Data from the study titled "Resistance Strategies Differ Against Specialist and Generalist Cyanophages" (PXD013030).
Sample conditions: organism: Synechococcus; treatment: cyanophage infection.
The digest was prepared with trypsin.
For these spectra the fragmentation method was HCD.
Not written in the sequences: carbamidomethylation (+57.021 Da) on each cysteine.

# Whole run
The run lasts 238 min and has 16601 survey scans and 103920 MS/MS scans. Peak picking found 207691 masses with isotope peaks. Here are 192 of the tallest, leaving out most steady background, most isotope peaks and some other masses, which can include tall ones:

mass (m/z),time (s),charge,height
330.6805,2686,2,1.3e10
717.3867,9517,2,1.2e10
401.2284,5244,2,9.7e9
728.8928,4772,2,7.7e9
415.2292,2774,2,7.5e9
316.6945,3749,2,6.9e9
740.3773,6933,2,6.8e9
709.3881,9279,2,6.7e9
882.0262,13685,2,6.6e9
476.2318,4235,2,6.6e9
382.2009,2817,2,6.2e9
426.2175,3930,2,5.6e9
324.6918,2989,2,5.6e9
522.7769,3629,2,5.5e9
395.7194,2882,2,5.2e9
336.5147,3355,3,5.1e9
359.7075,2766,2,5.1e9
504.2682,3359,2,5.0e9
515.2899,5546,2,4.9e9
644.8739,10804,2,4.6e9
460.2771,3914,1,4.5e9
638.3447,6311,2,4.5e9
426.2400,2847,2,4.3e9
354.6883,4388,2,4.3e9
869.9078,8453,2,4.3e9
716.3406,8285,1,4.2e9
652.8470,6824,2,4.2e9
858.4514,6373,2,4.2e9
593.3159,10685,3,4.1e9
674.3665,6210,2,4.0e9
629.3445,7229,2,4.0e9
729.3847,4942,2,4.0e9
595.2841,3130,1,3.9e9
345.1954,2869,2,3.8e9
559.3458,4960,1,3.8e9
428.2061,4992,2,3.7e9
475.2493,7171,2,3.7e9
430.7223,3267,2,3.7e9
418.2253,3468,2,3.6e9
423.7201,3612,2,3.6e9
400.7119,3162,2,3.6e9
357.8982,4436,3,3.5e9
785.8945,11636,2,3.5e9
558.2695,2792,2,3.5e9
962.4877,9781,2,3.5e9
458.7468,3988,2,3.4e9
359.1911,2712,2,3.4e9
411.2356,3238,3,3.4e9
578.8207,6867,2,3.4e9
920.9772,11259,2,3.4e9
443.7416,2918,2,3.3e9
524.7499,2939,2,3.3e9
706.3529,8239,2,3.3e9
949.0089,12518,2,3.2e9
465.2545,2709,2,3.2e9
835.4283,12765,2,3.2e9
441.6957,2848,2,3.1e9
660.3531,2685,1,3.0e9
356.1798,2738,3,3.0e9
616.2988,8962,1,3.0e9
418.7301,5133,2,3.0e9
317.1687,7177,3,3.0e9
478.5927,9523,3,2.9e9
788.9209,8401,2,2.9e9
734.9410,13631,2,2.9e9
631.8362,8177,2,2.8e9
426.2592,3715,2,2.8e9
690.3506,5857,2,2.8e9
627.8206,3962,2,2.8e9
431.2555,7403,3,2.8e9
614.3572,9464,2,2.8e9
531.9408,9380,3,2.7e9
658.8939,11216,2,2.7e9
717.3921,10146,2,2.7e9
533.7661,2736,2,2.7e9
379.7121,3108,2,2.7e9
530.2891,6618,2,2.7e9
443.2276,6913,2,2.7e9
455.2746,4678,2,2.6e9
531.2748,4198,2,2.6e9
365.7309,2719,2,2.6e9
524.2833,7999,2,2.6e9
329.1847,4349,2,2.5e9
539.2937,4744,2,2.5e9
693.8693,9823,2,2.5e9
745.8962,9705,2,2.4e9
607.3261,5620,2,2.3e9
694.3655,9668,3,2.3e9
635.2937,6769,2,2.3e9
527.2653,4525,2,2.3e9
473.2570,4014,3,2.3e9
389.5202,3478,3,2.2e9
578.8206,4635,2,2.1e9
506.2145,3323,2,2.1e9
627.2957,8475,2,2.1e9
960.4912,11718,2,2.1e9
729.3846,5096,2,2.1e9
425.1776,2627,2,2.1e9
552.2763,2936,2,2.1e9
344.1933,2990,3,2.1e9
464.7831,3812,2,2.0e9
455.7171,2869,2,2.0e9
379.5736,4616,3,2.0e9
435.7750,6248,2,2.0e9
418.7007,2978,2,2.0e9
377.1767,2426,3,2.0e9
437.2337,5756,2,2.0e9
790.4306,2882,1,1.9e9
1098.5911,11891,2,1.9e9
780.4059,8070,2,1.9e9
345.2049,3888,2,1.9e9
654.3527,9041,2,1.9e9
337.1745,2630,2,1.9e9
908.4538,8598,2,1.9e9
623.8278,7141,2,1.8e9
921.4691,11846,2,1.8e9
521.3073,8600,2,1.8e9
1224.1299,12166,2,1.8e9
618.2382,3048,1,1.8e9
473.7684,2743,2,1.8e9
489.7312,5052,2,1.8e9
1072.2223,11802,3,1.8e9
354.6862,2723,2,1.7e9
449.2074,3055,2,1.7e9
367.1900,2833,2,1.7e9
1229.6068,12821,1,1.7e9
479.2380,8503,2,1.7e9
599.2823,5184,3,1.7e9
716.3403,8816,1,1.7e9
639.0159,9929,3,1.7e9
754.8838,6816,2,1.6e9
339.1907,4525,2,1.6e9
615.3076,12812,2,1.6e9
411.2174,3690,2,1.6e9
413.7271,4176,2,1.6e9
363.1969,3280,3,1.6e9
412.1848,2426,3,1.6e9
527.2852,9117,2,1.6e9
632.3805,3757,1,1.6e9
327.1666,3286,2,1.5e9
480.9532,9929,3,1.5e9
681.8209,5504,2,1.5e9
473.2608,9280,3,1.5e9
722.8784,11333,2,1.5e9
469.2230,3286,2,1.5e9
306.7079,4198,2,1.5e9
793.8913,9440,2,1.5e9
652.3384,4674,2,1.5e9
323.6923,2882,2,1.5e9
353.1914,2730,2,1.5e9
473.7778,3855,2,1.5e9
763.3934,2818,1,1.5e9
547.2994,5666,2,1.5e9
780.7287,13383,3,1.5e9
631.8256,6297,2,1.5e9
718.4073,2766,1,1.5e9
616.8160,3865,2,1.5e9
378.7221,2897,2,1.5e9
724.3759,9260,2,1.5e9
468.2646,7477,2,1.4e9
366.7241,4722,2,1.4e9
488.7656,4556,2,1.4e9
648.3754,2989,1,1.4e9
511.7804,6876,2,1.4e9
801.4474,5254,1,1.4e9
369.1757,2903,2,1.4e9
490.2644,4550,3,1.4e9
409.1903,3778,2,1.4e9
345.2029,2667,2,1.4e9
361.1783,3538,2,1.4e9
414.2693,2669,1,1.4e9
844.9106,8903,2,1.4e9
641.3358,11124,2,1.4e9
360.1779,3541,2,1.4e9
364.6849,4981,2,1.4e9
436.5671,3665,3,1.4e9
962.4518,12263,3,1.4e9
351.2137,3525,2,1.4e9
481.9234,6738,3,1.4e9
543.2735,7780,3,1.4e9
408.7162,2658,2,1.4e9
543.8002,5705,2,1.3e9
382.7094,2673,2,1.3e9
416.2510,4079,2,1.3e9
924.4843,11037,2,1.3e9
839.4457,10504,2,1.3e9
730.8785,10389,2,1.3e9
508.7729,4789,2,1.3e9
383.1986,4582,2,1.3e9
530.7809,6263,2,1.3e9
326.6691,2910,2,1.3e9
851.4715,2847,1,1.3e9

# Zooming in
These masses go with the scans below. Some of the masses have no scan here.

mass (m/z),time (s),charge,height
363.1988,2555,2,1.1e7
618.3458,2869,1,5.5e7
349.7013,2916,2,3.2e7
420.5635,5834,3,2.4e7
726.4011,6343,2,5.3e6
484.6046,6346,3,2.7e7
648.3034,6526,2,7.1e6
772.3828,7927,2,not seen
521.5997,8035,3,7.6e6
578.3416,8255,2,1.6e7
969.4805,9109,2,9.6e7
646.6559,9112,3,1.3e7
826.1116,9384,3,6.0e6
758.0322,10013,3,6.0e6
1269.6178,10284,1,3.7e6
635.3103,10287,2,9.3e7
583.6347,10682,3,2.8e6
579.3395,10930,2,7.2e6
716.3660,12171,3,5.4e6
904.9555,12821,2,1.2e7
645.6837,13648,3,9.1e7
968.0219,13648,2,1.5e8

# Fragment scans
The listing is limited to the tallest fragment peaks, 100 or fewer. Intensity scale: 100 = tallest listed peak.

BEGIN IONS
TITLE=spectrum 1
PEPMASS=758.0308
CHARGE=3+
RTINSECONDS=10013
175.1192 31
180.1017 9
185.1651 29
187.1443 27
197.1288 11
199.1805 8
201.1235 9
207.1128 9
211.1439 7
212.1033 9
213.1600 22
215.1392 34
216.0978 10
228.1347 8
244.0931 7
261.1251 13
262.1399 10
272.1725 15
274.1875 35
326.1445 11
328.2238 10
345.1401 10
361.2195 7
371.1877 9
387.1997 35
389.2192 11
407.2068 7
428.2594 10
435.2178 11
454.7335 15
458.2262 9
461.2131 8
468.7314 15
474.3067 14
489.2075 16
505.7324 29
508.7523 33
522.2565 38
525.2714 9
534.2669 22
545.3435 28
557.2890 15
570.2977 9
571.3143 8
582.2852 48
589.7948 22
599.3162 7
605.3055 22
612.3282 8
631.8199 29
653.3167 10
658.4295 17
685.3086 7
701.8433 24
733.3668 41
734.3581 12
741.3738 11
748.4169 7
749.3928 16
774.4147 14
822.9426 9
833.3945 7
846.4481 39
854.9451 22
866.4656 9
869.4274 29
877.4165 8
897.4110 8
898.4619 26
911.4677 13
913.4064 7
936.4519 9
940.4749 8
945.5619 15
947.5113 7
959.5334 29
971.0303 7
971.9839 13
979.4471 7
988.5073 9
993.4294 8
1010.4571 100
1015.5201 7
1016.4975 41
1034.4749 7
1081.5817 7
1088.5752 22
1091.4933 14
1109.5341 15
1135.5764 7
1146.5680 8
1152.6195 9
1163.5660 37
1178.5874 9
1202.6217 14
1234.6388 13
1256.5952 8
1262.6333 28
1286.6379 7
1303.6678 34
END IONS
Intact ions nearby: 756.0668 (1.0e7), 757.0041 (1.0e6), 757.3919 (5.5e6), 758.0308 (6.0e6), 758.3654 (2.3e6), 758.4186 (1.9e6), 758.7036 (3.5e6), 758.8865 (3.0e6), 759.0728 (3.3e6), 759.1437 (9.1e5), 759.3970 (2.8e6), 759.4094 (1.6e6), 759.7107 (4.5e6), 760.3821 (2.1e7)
Potential peptides:
* RPPFNEQFFVPNNYPYKD [99%]
Labelled peaks:
ion	m/z
y2	262.1399
internal PNN	326.1445
b6²⁺	371.1877
internal PYK	389.2192
b7²⁺	435.2178
internal PNNY	489.2075
y8²⁺	505.7324
b8²⁺	508.7523
y4	522.2565
b9²⁺	582.2852
b5	612.3282
b10²⁺	631.8199
b6	741.3738
b7	869.4274
y7	913.4064
a8	988.5073
y8-NH3	993.4294
y8	1010.4571
b8	1016.4975
y9	1109.5341
a9	1135.5764
b9	1163.5660
a10	1234.6388
y10	1256.5952
b10	1262.6333
Probably mixed in: IVTNELIQAFPDR (2+), giving y1 175.1192, b2 213.1600, y3 387.1997, y4 534.2669, y5 605.3055, y6 733.3668, y7 846.4481, y8 959.5334, y9 1088.5752, y10 1202.6217, y11 1303.6678

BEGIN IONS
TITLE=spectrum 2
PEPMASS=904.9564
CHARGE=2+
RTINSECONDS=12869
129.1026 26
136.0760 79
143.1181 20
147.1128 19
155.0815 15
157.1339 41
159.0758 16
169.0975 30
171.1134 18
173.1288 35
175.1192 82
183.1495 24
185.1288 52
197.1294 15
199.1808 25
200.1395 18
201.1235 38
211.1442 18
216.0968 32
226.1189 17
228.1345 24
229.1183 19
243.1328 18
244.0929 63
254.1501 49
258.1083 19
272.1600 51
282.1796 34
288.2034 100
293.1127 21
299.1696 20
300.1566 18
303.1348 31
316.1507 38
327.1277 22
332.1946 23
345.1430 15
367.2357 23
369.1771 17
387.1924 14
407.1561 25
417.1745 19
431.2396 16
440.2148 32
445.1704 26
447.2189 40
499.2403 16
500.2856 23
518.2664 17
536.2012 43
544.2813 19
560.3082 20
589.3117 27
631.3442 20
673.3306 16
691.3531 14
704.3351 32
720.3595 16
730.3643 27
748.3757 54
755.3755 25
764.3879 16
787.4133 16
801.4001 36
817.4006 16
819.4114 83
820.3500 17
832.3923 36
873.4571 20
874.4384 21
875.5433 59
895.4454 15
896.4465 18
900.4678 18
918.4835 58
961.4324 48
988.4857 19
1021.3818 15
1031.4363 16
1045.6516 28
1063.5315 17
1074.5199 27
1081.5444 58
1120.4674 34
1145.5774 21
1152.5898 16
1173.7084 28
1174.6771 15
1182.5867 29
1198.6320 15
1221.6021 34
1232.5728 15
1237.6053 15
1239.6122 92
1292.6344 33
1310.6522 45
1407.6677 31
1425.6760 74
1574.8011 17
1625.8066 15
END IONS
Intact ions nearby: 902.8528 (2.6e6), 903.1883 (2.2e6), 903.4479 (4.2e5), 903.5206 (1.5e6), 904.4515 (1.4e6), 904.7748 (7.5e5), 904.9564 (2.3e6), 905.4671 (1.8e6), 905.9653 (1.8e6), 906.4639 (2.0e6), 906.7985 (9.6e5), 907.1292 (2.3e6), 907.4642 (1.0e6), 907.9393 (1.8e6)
Potential peptides: no reliable match

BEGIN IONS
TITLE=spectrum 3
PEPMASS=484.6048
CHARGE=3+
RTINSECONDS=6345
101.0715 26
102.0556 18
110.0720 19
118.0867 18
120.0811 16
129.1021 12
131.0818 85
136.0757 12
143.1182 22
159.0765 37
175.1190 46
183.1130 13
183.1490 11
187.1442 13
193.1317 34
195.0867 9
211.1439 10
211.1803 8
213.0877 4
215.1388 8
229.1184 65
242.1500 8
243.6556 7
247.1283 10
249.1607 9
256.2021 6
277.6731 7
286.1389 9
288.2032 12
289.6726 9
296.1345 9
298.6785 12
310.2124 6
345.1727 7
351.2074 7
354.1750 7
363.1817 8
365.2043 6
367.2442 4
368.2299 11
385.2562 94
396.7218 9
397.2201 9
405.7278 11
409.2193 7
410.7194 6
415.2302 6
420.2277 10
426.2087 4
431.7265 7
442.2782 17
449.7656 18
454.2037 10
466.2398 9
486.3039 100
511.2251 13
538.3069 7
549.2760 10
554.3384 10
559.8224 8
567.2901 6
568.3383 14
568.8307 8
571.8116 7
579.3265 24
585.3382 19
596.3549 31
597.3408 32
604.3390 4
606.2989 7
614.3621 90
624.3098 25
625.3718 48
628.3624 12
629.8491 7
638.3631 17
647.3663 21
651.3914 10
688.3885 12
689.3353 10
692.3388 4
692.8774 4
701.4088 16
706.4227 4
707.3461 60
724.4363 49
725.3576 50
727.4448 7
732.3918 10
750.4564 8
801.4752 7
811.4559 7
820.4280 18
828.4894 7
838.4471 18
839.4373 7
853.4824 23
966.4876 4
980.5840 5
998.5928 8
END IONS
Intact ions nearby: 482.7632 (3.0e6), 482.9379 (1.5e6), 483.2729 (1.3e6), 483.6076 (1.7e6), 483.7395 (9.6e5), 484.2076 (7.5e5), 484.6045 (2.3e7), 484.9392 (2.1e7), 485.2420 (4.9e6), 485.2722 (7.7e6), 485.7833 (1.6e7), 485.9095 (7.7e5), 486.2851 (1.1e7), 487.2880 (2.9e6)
Potential peptides:
* SATGHGLTLQTPIR [99%]
Labelled peaks:
ion	m/z
imm(Q)	101.0715
imm(H)	110.0720
a2	131.0818
b2	159.0765
y1	175.1190
internal PI-CO	183.1490
internal LT-CO	187.1442
y3²⁺	193.1317
internal GH	195.0867
internal PI	211.1439
internal LT	215.1388
internal LQ	242.1500
y4²⁺	243.6556
y2	288.2032
internal TGH	296.1345
y5-H2O²⁺	298.6785
b8-H2O²⁺	354.1750
b8²⁺	363.1817
y3-H2O	367.2442
y3-NH3	368.2299
y3	385.2562
internal HGLT	409.2193
b9-H2O²⁺	410.7194
a5	426.2087
b5	454.2037
y4	486.3039
b6	511.2251
y10-NH3²⁺	559.8224
y10²⁺	568.3383
y5-H2O	596.3549
y5-NH3	597.3408
b7-H2O	606.2989
y5	614.3621
b7	624.3098
y12-H2O²⁺	638.3631
y12²⁺	647.3663
b8-H2O	707.3461
b8	725.3576
y6	727.4448
b9-H2O	820.4280
y7	828.4894
b9	838.4471
y9-H2O	980.5840
y9	998.5928

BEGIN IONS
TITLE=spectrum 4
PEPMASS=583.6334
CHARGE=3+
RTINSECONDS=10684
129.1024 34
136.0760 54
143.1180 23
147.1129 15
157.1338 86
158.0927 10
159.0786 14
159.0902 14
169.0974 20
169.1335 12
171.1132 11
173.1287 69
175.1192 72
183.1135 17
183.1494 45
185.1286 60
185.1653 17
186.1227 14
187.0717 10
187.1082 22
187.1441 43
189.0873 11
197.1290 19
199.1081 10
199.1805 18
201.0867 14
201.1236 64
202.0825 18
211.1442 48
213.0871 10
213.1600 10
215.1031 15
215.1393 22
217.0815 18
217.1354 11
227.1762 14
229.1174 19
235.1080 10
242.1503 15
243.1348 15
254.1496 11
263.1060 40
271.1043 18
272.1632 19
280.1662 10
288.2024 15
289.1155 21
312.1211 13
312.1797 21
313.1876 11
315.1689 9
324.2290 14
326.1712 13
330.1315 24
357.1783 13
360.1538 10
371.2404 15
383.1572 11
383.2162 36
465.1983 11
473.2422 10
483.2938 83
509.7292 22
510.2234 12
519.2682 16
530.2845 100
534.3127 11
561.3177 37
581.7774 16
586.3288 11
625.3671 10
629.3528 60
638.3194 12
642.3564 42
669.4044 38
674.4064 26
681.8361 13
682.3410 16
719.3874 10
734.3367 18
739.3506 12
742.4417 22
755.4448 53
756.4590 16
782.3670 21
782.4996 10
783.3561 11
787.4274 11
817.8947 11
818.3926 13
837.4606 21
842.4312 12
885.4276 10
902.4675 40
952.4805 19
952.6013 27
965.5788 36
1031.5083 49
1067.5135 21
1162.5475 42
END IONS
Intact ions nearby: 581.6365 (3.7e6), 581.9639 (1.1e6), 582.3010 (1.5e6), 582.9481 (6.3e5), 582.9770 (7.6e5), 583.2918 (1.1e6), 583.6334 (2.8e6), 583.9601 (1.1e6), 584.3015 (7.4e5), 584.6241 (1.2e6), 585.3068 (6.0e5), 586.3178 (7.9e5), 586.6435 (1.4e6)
Potential peptides:
* LASNSLMECLVFAHR at M+1 [90%]
Labelled peaks:
ion	m/z
a2	157.1338
y1-NH3	158.0927
y1	175.1192
b2	185.1286
b3-H2O	254.1496
internal SNS-H2O	271.1043
b3	272.1632
internal SNS	289.1155
y2	312.1797
internal NSL	315.1689
internal ASNS	360.1538
y3	383.2162
b5	473.2422
y4	530.2845
y9²⁺	581.7774
b6	586.3288
y5	629.3528
y10²⁺	638.3194
y11²⁺	681.8361
y11²⁺ M+1	682.3410
y6	742.4417
y13²⁺	782.3670
y14²⁺	817.8947
y14²⁺ M+1	818.3926
y7-NH3	885.4276
y7	902.4675
y8	1031.5083
y9	1162.5475

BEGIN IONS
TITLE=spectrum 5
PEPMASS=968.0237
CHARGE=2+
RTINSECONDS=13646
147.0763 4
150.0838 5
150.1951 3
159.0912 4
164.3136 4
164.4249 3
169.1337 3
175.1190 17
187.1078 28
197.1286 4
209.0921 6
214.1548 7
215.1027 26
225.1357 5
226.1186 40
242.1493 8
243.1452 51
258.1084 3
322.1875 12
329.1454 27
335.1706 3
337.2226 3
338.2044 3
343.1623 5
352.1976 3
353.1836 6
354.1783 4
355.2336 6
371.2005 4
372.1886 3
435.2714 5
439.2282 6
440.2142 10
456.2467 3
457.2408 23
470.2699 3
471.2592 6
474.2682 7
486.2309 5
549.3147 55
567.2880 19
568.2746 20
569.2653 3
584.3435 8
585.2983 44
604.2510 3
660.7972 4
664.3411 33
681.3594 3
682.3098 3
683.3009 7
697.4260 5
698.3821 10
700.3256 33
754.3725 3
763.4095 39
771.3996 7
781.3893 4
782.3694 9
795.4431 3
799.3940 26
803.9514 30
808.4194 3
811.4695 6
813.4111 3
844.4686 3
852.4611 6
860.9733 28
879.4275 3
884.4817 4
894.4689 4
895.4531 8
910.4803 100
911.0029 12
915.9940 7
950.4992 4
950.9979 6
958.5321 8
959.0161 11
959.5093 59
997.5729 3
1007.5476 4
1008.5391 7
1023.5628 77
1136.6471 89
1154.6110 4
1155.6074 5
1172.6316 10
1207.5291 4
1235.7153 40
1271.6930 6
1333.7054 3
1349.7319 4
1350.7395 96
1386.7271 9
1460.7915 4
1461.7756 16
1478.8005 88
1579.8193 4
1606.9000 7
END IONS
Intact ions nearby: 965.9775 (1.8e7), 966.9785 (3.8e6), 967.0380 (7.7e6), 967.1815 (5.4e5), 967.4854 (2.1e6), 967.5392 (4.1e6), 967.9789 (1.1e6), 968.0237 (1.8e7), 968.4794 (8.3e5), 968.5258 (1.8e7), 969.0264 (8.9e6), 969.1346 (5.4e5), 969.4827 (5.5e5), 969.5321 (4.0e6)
Potential peptides:
* DVNKQDVLLFVDNIFR [99%]
Labelled peaks:
ion	m/z
y1	175.1190
a2	187.1078
b2	215.1027
internal NK	243.1452
y2	322.1875
b3	329.1454
internal QDV	343.1623
internal KQD	372.1886
y3	435.2714
b4-H2O	439.2282
b4-NH3	440.2142
internal QDVL	456.2467
b4	457.2408
internal VNKQ	470.2699
internal KQDV	471.2592
internal NKQD	486.2309
y4	549.3147
b5-H2O	567.2880
b5-NH3	568.2746
b5	585.2983
y5	664.3411
b6-H2O	682.3098
b6-NH3	683.3009
b6	700.3256
y6	763.4095
a7	771.3996
b7-H2O	781.3893
b7-NH3	782.3694
y13-NH3²⁺	795.4431
b7	799.3940
y13²⁺	803.9514
y14-NH3²⁺	852.4611
y14²⁺	860.9733
b8-H2O	894.4689
b8-NH3	895.4531
y7	910.4803
prec-H2O²⁺	959.0161
prec-NH3²⁺	959.5093
b9-H2O	1007.5476
b9-NH3	1008.5391
y8	1023.5628
y9	1136.6471
b10-H2O	1154.6110
b10-NH3	1155.6074
b10	1172.6316
y10	1235.7153
b11	1271.6930
y11-NH3	1333.7054
y11	1350.7395
b12	1386.7271
y12-H2O	1460.7915
y12-NH3	1461.7756
y12	1478.8005
y13	1606.9000

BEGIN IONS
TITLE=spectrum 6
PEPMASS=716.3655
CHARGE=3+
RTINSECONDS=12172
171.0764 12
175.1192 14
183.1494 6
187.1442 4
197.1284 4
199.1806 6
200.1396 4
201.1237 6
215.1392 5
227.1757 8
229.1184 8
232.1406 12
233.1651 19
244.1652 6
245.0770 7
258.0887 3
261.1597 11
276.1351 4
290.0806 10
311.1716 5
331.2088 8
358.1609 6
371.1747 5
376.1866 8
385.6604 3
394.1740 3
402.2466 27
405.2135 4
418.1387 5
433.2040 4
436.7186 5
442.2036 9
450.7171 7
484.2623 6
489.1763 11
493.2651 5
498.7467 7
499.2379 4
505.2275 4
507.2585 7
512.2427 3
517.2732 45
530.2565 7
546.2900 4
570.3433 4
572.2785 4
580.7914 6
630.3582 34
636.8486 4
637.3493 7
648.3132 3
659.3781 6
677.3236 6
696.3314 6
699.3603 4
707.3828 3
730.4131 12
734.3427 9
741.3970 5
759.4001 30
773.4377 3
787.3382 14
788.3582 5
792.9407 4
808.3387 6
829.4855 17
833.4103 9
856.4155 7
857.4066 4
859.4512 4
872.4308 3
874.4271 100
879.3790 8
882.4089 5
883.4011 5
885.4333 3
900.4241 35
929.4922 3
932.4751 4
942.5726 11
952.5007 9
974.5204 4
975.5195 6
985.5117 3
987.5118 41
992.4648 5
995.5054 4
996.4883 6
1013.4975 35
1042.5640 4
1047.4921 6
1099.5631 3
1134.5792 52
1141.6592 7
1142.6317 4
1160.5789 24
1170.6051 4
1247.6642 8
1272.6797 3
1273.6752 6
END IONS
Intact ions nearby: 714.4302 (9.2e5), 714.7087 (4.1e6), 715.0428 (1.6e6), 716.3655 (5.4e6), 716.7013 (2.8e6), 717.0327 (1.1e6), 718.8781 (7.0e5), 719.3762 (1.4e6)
Potential peptides:
* AKENSPCLIFIDEIDAVGR [99%]
Labelled peaks:
ion	m/z
y1	175.1192
internal LI-CO	199.1806
b2	200.1396
internal ID-CO	201.1237
internal LI	227.1757
internal ID	229.1184
y2	232.1406
internal IF-CO	233.1651
internal DE	245.0770
internal PC	258.0887
internal IF	261.1597
b3-H2O	311.1716
y3	331.2088
internal IDE	358.1609
internal PCL	371.1747
internal FID	376.1866
b7-NH3²⁺	385.6604
b7²⁺	394.1740
y4	402.2466
b8-NH3²⁺	442.2036
b8²⁺	450.7171
internal PCLI	484.2623
b9-NH3²⁺	498.7467
internal FIDE	505.2275
b9²⁺	507.2585
b5-H2O	512.2427
y5	517.2732
b5	530.2565
b10-NH3²⁺	572.2785
b10²⁺	580.7914
y6	630.3582
y7	759.4001
b7	787.3382
y8-H2O	856.4155
y8-NH3	857.4066
a8	872.4308
y8	874.4271
b8-H2O	882.4089
b8-NH3	883.4011
b8	900.4241
y9	987.5118
b9-H2O	995.5054
b9-NH3	996.4883
y10	1134.5792
b10	1160.5789
y11	1247.6642

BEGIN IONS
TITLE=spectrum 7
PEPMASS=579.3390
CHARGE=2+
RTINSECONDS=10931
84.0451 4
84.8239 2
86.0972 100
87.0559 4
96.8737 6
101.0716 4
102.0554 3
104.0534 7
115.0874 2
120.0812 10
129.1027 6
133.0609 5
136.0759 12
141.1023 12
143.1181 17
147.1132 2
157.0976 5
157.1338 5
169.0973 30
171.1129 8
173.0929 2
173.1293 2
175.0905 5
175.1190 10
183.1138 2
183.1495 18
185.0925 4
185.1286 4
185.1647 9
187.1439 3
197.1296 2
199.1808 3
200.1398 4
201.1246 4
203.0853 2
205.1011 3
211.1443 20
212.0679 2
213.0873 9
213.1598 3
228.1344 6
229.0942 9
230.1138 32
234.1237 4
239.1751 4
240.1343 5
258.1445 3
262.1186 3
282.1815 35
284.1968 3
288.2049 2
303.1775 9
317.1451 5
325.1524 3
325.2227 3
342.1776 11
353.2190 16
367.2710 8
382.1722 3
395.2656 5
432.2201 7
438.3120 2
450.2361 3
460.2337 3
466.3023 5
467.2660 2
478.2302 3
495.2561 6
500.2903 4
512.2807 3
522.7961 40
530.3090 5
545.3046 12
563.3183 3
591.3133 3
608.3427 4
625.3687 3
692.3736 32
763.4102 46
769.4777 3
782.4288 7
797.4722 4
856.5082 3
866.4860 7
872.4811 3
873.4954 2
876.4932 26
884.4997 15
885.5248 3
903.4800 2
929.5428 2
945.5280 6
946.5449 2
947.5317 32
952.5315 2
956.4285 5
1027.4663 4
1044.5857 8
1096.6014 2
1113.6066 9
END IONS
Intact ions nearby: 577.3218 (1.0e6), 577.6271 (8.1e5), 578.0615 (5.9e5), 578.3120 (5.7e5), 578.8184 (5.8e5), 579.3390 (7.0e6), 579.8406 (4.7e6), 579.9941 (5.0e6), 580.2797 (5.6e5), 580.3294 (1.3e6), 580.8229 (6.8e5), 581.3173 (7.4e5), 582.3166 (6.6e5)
Potential peptides:
* LPALAFIEGAR [99%]
Labelled peaks:
ion	m/z
imm(E-H2O)	84.0451
imm(L/I)	86.0972
imm(E)	102.0554
imm(F)	120.0812
internal PA-CO	141.1023
internal AL-CO	157.1338
internal PA	169.0973
y1	175.1190
a2	183.1495
internal AL	185.1286
b2	211.1443
b3	282.1815
y3	303.1775
internal PALA	353.2190
a4	367.2710
b4	395.2656
y4	432.2201
b5	466.3023
internal PALAF	500.2903
y10²⁺	522.7961
y5	545.3046
y6	692.3736
y7	763.4102
y8	876.4932
y9	947.5317
y10	1044.5857

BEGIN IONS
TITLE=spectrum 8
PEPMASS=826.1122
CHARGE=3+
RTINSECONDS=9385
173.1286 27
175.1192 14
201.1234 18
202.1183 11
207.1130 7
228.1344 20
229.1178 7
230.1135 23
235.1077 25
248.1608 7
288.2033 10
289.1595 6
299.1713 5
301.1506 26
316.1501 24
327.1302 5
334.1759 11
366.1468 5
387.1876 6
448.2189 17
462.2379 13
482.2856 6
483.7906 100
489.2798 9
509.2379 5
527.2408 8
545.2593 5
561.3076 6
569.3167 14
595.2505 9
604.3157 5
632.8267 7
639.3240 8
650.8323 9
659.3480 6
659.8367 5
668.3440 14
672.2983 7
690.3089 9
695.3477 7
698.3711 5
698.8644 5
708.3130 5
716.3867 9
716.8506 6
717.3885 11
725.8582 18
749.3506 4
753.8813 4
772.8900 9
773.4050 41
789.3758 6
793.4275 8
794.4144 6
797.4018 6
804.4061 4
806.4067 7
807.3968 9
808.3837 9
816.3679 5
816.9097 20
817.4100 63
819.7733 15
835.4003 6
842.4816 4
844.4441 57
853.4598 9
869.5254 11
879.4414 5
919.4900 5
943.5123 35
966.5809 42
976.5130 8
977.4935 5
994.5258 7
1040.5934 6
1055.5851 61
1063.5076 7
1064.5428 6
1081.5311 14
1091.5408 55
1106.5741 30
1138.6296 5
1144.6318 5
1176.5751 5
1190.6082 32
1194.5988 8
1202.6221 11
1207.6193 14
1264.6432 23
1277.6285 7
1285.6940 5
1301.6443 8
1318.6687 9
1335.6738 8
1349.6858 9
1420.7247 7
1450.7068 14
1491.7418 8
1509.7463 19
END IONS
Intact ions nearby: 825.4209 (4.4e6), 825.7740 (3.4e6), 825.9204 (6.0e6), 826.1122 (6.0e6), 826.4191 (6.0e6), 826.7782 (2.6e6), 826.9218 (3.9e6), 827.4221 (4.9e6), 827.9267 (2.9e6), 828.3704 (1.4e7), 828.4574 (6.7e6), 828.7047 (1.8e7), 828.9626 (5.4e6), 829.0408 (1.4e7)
Potential peptides:
* ESGLEHTVIDITVDPPSRPTLAK at M+1 [60%]
Labelled peaks:
ion	m/z
y2-NH3	201.1234
internal TVD	316.1501
b4	387.1876
y9²⁺	483.7906
b12-H2O²⁺	639.3240
prec-H2O³⁺	819.7733
b8-H2O	835.4003
y8	869.5254
y9	966.5809
b10-H2O	1063.5076
b20-NH3²⁺	1064.5428
b10	1081.5311
b11-H2O	1176.5751
b11	1194.5988
b12-H2O	1277.6285
b14-H2O	1491.7418
b14	1509.7463

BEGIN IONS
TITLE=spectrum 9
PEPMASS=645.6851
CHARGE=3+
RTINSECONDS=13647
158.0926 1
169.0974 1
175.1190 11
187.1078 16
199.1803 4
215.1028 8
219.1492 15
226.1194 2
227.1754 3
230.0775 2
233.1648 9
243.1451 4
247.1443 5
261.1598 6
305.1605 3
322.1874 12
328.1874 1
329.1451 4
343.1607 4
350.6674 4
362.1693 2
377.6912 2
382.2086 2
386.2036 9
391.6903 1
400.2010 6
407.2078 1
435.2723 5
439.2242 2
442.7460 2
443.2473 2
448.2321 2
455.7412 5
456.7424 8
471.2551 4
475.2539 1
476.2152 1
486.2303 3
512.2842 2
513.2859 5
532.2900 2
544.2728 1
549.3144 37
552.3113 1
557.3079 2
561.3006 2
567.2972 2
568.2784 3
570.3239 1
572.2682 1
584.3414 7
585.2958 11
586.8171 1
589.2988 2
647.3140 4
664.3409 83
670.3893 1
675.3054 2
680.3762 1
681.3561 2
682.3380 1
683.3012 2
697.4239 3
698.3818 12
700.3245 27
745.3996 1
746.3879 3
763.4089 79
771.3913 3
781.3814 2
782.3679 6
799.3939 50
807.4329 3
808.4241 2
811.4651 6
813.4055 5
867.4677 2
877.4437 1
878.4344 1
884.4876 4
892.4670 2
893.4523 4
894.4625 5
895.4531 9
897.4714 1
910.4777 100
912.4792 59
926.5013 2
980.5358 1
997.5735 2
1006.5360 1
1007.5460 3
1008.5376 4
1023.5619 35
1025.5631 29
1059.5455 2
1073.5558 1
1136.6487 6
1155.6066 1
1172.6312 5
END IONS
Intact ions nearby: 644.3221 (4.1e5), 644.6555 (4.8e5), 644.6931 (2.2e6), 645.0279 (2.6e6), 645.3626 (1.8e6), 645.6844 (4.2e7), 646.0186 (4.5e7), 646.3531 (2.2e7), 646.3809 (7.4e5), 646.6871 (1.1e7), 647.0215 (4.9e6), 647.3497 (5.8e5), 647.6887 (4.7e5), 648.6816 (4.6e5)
The same neutral mass as scan 5, in a different charge state and at about the same time. Recurring here: scan 5's y2, y3, y4, y5, y6, y7, y8 and y9.
Potential peptides:
* DVNKQDVLLFVDNIFR [99%]
Labelled peaks:
ion	m/z
y1-NH3	158.0926
y1	175.1190
a2	187.1078
internal LL-CO	199.1803
b2	215.1028
internal FV-CO	219.1492
internal LL	227.1754
internal DN	230.0775
internal LF-CO	233.1648
internal NK	243.1451
internal FV	247.1443
internal LF	261.1598
y2-NH3	305.1605
y2	322.1874
internal DVL	328.1874
b3	329.1451
internal QDV	343.1607
b6²⁺	350.6674
internal FVD	362.1693
y6²⁺	382.2086
b7-NH3²⁺	391.6903
b7²⁺	400.2010
y3	435.2723
b8-NH3²⁺	448.2321
y7²⁺	455.7412
b8²⁺	456.7424
internal KQDV	471.2551
internal LFVD	475.2539
internal FVDN	476.2152
internal NKQD	486.2303
y8²⁺	512.2842
b9²⁺	513.2859
y4-NH3	532.2900
y4	549.3144
a5	557.3079
b5-NH3	568.2784
b5	585.2958
b10²⁺	586.8171
y5-NH3	647.3140
y5	664.3409
b6-NH3	683.3012
b6	700.3245
y6-H2O	745.3996
y6-NH3	746.3879
y6	763.4089
b7-H2O	781.3814
b7-NH3	782.3679
b7	799.3939
b14²⁺	807.4329
a8	884.4876
y7-H2O	892.4670
y7-NH3	893.4523
b8-H2O	894.4625
b8-NH3	895.4531
y7	910.4777
b8	912.4792
a9	997.5735
y8-NH3	1006.5360
b9-H2O	1007.5460
b9-NH3	1008.5376
y8	1023.5619
b9	1025.5631
y9	1136.6487
b10-NH3	1155.6066
b10	1172.6312

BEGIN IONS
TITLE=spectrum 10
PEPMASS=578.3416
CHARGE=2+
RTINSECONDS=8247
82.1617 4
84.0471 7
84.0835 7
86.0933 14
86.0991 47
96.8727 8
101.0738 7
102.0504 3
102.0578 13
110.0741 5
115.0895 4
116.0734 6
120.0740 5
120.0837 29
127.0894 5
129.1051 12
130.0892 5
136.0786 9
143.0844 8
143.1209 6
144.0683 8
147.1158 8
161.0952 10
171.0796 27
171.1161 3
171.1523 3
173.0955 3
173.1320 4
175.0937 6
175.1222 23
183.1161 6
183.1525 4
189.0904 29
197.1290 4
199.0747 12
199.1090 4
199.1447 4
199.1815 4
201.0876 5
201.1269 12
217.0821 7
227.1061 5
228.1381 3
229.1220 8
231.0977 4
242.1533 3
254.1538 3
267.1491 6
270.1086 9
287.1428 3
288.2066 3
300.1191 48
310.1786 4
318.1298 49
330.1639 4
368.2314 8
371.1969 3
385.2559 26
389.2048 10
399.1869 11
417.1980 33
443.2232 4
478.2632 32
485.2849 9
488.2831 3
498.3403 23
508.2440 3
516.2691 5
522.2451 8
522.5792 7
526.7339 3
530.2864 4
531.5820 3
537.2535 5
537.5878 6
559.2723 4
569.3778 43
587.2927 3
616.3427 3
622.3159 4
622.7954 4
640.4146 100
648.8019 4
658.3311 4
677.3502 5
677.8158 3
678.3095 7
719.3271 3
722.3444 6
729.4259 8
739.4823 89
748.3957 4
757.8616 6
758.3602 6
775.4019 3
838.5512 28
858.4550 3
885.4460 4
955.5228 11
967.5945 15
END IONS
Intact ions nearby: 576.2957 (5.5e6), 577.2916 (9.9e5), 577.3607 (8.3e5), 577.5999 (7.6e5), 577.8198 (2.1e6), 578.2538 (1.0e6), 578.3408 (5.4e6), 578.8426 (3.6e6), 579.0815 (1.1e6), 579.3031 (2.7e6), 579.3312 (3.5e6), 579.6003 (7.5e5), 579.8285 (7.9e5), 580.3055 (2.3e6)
Potential peptides:
* STEVVAALPLR [99%]
Labelled peaks:
ion	m/z
internal VV	199.1447
internal TE	231.0977
y2	288.2066
b3-H2O	300.1191
b3	318.1298
internal TEV	330.1639
y3-NH3	368.2314
y3	385.2559
a4	389.2048
b4-H2O	399.1869
b4	417.1980
y4	498.3403
b5	516.2691
y5	569.3778
y6	640.4146
y7	739.4823
y8	838.5512
y9	967.5945

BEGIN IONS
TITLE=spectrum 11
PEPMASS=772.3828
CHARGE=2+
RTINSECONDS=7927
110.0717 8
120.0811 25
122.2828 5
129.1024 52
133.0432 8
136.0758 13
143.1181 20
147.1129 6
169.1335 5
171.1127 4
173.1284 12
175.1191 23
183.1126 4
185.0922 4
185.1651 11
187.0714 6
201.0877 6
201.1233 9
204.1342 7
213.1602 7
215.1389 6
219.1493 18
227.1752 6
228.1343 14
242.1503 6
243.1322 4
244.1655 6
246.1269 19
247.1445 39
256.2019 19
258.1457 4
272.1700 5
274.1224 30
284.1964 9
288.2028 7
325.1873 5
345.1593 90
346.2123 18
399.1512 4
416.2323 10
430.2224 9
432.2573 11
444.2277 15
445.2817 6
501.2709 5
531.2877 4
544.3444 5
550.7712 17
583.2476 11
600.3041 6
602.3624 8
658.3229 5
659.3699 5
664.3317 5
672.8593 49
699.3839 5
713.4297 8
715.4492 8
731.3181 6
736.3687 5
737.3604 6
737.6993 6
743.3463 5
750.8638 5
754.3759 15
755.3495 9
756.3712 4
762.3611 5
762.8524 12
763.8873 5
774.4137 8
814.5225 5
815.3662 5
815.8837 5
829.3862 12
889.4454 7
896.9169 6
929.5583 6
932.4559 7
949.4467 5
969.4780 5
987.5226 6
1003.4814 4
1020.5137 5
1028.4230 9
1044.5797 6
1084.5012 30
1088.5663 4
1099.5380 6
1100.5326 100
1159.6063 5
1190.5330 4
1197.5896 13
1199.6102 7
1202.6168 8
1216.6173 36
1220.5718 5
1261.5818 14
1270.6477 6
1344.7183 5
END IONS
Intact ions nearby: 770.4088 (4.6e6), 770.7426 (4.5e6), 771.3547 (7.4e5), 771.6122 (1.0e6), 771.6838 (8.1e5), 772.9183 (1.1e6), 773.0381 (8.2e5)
Potential peptides:
* CIAVPGGN(+0.98)DALSNVR [95%]
Labelled peaks:
ion	m/z
a1	133.0432
y1	175.1191
a2	246.1269
b2	274.1224
internal IAV	284.1964
internal AVPG	325.1873
b3	345.1593
a4	416.2323
b4	444.2277
y11²⁺	550.7712
y12²⁺	600.3041
y7	774.4137
y8	889.4454
y10	1003.4814
y11	1100.5326
y12	1199.6102
y13	1270.6477

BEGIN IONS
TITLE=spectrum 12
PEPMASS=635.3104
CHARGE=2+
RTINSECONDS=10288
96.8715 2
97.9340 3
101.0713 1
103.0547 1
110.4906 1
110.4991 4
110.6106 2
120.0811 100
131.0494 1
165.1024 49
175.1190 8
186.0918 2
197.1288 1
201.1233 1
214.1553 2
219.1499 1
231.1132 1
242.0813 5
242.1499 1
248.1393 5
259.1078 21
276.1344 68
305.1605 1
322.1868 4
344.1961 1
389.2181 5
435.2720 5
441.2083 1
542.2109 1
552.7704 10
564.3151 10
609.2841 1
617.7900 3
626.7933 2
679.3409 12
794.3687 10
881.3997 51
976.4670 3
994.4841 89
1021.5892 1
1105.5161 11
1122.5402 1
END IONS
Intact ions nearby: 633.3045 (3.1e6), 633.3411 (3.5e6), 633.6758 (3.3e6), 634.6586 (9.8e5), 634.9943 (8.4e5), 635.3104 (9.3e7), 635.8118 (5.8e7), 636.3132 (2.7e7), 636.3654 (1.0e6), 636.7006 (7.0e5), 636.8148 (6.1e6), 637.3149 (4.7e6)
Potential peptides:
* FQLSDDELFR [99%]
Labelled peaks:
ion	m/z
imm(Q)	101.0713
imm(F)	120.0811
y1	175.1190
internal LS	201.1233
internal QL-CO	214.1553
internal QL	242.1499
a2	248.1393
b2-NH3	259.1078
b2	276.1344
y2-NH3	305.1605
y2	322.1868
b3	389.2181
y3	435.2720
y7²⁺	441.2083
y9-H2O²⁺	552.7704
y4	564.3151
prec-NH3²⁺	626.7933
y5	679.3409
y6	794.3687
y7	881.3997
y8-H2O	976.4670
y8	994.4841
y9-NH3	1105.5161
y9	1122.5402

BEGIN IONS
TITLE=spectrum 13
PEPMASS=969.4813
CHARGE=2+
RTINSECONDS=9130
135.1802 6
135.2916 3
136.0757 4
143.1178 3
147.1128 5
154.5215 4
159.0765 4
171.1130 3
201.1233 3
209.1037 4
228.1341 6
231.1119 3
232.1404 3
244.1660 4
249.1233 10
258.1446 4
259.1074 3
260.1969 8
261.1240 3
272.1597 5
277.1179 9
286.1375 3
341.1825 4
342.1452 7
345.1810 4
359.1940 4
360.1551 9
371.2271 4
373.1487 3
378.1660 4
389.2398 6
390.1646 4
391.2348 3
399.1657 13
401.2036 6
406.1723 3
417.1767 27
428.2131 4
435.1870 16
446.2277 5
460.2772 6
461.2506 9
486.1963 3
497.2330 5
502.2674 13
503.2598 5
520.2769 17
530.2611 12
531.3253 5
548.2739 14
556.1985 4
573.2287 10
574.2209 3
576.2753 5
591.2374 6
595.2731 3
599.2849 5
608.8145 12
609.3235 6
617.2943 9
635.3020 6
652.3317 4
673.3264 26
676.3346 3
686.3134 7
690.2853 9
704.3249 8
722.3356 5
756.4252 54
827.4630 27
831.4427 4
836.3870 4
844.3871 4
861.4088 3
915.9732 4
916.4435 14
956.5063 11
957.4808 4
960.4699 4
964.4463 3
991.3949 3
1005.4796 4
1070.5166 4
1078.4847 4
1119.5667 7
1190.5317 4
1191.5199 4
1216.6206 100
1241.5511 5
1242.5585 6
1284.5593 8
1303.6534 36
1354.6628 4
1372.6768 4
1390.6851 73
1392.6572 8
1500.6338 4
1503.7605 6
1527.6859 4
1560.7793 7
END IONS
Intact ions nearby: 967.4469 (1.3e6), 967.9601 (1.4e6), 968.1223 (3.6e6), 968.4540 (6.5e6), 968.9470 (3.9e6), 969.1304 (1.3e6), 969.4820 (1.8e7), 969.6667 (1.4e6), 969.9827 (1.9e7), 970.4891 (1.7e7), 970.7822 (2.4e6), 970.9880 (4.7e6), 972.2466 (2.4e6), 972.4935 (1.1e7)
Potential peptides:
* EFTGISSPYEAPQAAELK [99%]
Labelled peaks:
ion	m/z
imm(Y)	136.0757
internal GI-CO	143.1178
y1	147.1128
internal TG	159.0765
internal GI	171.1130
internal IS	201.1233
a2	249.1233
internal GIS	258.1446
b2-H2O	259.1074
y2	260.1969
internal PY	261.1240
internal TGI	272.1597
b2	277.1179
internal TGIS	359.1940
b3-H2O	360.1551
y3-H2O	371.2271
b3	378.1660
y3	389.2398
internal PYE	390.1646
b4-H2O	417.1767
b4	435.1870
y4	460.2772
internal PQAAE	497.2330
a5	520.2769
b5-H2O	530.2611
b5	548.2739
y11²⁺	608.8145
b6-H2O	617.2943
b6	635.3020
y12²⁺	652.3317
internal PYEAPQ	686.3134
b7-H2O	704.3249
b7	722.3356
y7	756.4252
y8	827.4630
y9	956.5063
prec-H2O²⁺	960.4699
b9-H2O	964.4463
y10	1119.5667
y11	1216.6206
y12	1303.6534
y13-H2O	1372.6768
y13	1390.6851
y14	1503.7605
y15	1560.7793

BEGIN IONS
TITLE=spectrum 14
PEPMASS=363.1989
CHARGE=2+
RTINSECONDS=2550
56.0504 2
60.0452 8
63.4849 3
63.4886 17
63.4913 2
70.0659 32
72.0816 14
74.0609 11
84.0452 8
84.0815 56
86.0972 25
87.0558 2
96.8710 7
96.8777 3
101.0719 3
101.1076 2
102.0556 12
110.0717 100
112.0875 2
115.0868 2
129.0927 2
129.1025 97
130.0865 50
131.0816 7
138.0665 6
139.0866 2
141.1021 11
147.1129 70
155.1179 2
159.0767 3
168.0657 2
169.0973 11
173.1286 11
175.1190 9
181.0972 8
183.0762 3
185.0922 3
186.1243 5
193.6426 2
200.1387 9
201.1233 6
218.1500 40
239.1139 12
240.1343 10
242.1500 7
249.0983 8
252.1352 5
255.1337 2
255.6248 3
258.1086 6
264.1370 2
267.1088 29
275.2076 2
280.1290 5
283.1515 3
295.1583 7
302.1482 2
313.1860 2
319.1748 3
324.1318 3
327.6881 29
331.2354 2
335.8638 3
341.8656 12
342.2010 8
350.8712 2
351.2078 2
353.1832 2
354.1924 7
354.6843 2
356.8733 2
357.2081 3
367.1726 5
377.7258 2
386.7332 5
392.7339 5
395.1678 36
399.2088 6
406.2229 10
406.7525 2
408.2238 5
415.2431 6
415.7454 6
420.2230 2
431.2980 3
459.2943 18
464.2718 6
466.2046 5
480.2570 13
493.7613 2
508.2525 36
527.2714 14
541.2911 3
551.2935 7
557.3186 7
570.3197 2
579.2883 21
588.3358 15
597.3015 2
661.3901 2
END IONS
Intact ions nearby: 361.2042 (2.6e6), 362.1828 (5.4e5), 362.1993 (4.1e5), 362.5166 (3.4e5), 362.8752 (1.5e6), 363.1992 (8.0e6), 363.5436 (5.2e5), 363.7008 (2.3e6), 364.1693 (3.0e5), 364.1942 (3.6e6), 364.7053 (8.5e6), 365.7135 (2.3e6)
Potential peptides:
* HEGAIAK [90%]
Labelled peaks:
ion	m/z
imm(E-H2O)	84.0452
imm(K-NH3)	84.0815
imm(L/I)	86.0972
imm(K)	101.1076
imm(E)	102.0556
imm(H)	110.0717
y1-H2O	129.1025
y1-NH3	130.0865
y1	147.1129
y2-H2O	200.1387
y2-NH3	201.1233
y2	218.1500
a2	239.1139
internal GAI	242.1500
b2-H2O	249.0983
internal EGA	258.1086
b2	267.1088
internal GAIA	313.1860
b3	324.1318
y3	331.2354
prec-H2O²⁺	354.1924
prec-NH3²⁺	354.6843
a4	367.1726
b4	395.1678
y5	459.2943
a5	480.2570
b5	508.2525
a6	551.2935
y6-H2O	570.3197
b6	579.2883
y6	588.3358

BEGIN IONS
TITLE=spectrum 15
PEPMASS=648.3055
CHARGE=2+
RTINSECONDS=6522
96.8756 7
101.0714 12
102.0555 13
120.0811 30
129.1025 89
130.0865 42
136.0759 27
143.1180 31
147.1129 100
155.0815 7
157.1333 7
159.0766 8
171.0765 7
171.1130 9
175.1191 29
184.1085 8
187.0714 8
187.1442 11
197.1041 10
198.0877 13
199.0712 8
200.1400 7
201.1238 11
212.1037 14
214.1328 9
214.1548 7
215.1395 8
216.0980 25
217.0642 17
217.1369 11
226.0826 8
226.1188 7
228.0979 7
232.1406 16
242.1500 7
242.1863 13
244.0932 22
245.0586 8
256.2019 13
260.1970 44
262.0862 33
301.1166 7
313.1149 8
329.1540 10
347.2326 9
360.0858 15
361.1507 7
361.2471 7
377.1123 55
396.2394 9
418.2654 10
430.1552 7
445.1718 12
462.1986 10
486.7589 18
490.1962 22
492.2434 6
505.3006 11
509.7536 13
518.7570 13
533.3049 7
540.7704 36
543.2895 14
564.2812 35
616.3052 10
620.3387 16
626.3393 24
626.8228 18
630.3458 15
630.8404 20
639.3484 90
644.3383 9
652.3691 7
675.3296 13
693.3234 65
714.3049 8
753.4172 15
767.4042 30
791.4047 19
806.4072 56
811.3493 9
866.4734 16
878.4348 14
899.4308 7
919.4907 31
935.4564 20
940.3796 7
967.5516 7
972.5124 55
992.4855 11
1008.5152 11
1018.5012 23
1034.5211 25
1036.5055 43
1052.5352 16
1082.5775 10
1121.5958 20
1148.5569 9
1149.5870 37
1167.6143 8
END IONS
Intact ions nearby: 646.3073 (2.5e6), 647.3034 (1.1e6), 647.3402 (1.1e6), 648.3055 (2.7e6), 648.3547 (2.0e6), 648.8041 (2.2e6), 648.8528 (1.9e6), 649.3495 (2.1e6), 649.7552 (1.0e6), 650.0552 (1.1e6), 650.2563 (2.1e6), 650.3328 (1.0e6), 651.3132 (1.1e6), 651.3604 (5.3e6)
Potential peptides:
* M(+15.99)NDLIEGCSLK [99%]
Labelled peaks:
ion	m/z
imm(E)	102.0555
y1-H2O	129.1025
y1-NH3	130.0865
y1	147.1129
b2-CH4SO	198.0877
y2-H2O	242.1863
b2-NH3	245.0586
y2	260.1970
b2	262.0862
b3-CH4SO	313.1149
y3	347.2326
b3-NH3	360.0858
b3	377.1123
a4	462.1986
b4	490.1962
y5	564.2812
prec-CH4SO²⁺	616.3052
y6	693.3234
y7	806.4072
y8	919.4907
y9	1034.5211
y10	1148.5569
Probably mixed in: GRDTITFSGTLK (2+), giving b3 329.1540, y3 361.2471, y4 418.2654, y5 505.3006, b5 543.2895, b6 644.3383, y6 652.3691, y7 753.4172, b7 791.4047, b8 878.4348, b9 935.4564, y9 967.5516, b10 1036.5055, y10 1082.5775, b11 1149.5870

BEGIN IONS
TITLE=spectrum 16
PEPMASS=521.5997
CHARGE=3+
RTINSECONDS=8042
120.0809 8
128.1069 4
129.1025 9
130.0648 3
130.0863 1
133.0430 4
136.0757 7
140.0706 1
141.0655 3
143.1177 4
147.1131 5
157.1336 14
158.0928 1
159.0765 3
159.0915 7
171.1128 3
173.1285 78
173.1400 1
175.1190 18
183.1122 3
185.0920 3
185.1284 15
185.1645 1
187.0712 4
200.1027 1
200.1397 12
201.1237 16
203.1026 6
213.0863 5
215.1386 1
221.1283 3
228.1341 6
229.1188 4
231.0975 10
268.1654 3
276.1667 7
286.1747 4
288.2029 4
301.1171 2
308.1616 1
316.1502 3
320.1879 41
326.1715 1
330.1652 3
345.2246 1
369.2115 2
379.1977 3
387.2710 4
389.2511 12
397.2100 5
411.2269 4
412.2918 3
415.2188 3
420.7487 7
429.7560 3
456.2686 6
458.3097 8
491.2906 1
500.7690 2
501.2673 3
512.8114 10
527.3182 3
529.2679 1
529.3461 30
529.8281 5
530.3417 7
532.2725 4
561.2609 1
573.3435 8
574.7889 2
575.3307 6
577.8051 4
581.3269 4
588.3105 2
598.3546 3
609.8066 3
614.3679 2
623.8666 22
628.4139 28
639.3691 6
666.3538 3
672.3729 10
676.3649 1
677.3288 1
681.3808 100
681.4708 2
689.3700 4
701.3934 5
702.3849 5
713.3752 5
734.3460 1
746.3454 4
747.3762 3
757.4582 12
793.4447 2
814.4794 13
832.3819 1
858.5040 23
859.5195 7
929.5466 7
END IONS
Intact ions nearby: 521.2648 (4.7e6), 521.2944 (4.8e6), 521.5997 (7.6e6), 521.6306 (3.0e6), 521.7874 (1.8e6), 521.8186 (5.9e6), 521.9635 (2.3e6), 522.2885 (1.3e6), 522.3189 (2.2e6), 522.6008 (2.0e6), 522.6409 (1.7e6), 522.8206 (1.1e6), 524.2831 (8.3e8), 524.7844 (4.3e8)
Potential peptides:
* KAVIDADCNWLTR at M+1 [90%]
Labelled peaks:
ion	m/z
imm(C(cam))	133.0430
y1-NH3	158.0928
imm(W)	159.0915
y1	175.1190
b2-NH3	183.1122
b2	200.1397
y2	276.1667
y3	389.2511
b4	412.2918
b5	527.3182
y4	575.3307
b6-NH3	581.3269
b6	598.3546
y5	689.3700
y6-NH3	832.3819

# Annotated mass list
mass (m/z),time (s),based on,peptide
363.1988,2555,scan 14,HEGAIAK
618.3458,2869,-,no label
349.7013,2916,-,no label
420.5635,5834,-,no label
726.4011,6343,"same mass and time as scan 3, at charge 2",SATGHGLTLQTPIR
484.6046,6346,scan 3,SATGHGLTLQTPIR
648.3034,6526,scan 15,M(+15.99)NDLIEGCSLK
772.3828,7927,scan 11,CIAVPGGN(+0.98)DALSNVR
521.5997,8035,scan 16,KAVIDADCNWLTR at M+1
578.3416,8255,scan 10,STEVVAALPLR
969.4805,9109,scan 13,EFTGISSPYEAPQAAELK
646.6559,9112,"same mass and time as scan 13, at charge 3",EFTGISSPYEAPQAAELK
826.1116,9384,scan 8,ESGLEHTVIDITVDPPSRPTLAK at M+1 (uncertain)
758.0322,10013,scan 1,RPPFNEQFFVPNNYPYKD
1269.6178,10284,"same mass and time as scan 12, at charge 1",FQLSDDELFR
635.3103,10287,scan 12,FQLSDDELFR
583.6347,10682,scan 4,LASNSLMECLVFAHR at M+1
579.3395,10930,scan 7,LPALAFIEGAR
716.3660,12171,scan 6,AKENSPCLIFIDEIDAVGR
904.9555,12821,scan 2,no label
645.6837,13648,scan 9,DVNKQDVLLFVDNIFR
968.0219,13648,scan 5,DVNKQDVLLFVDNIFR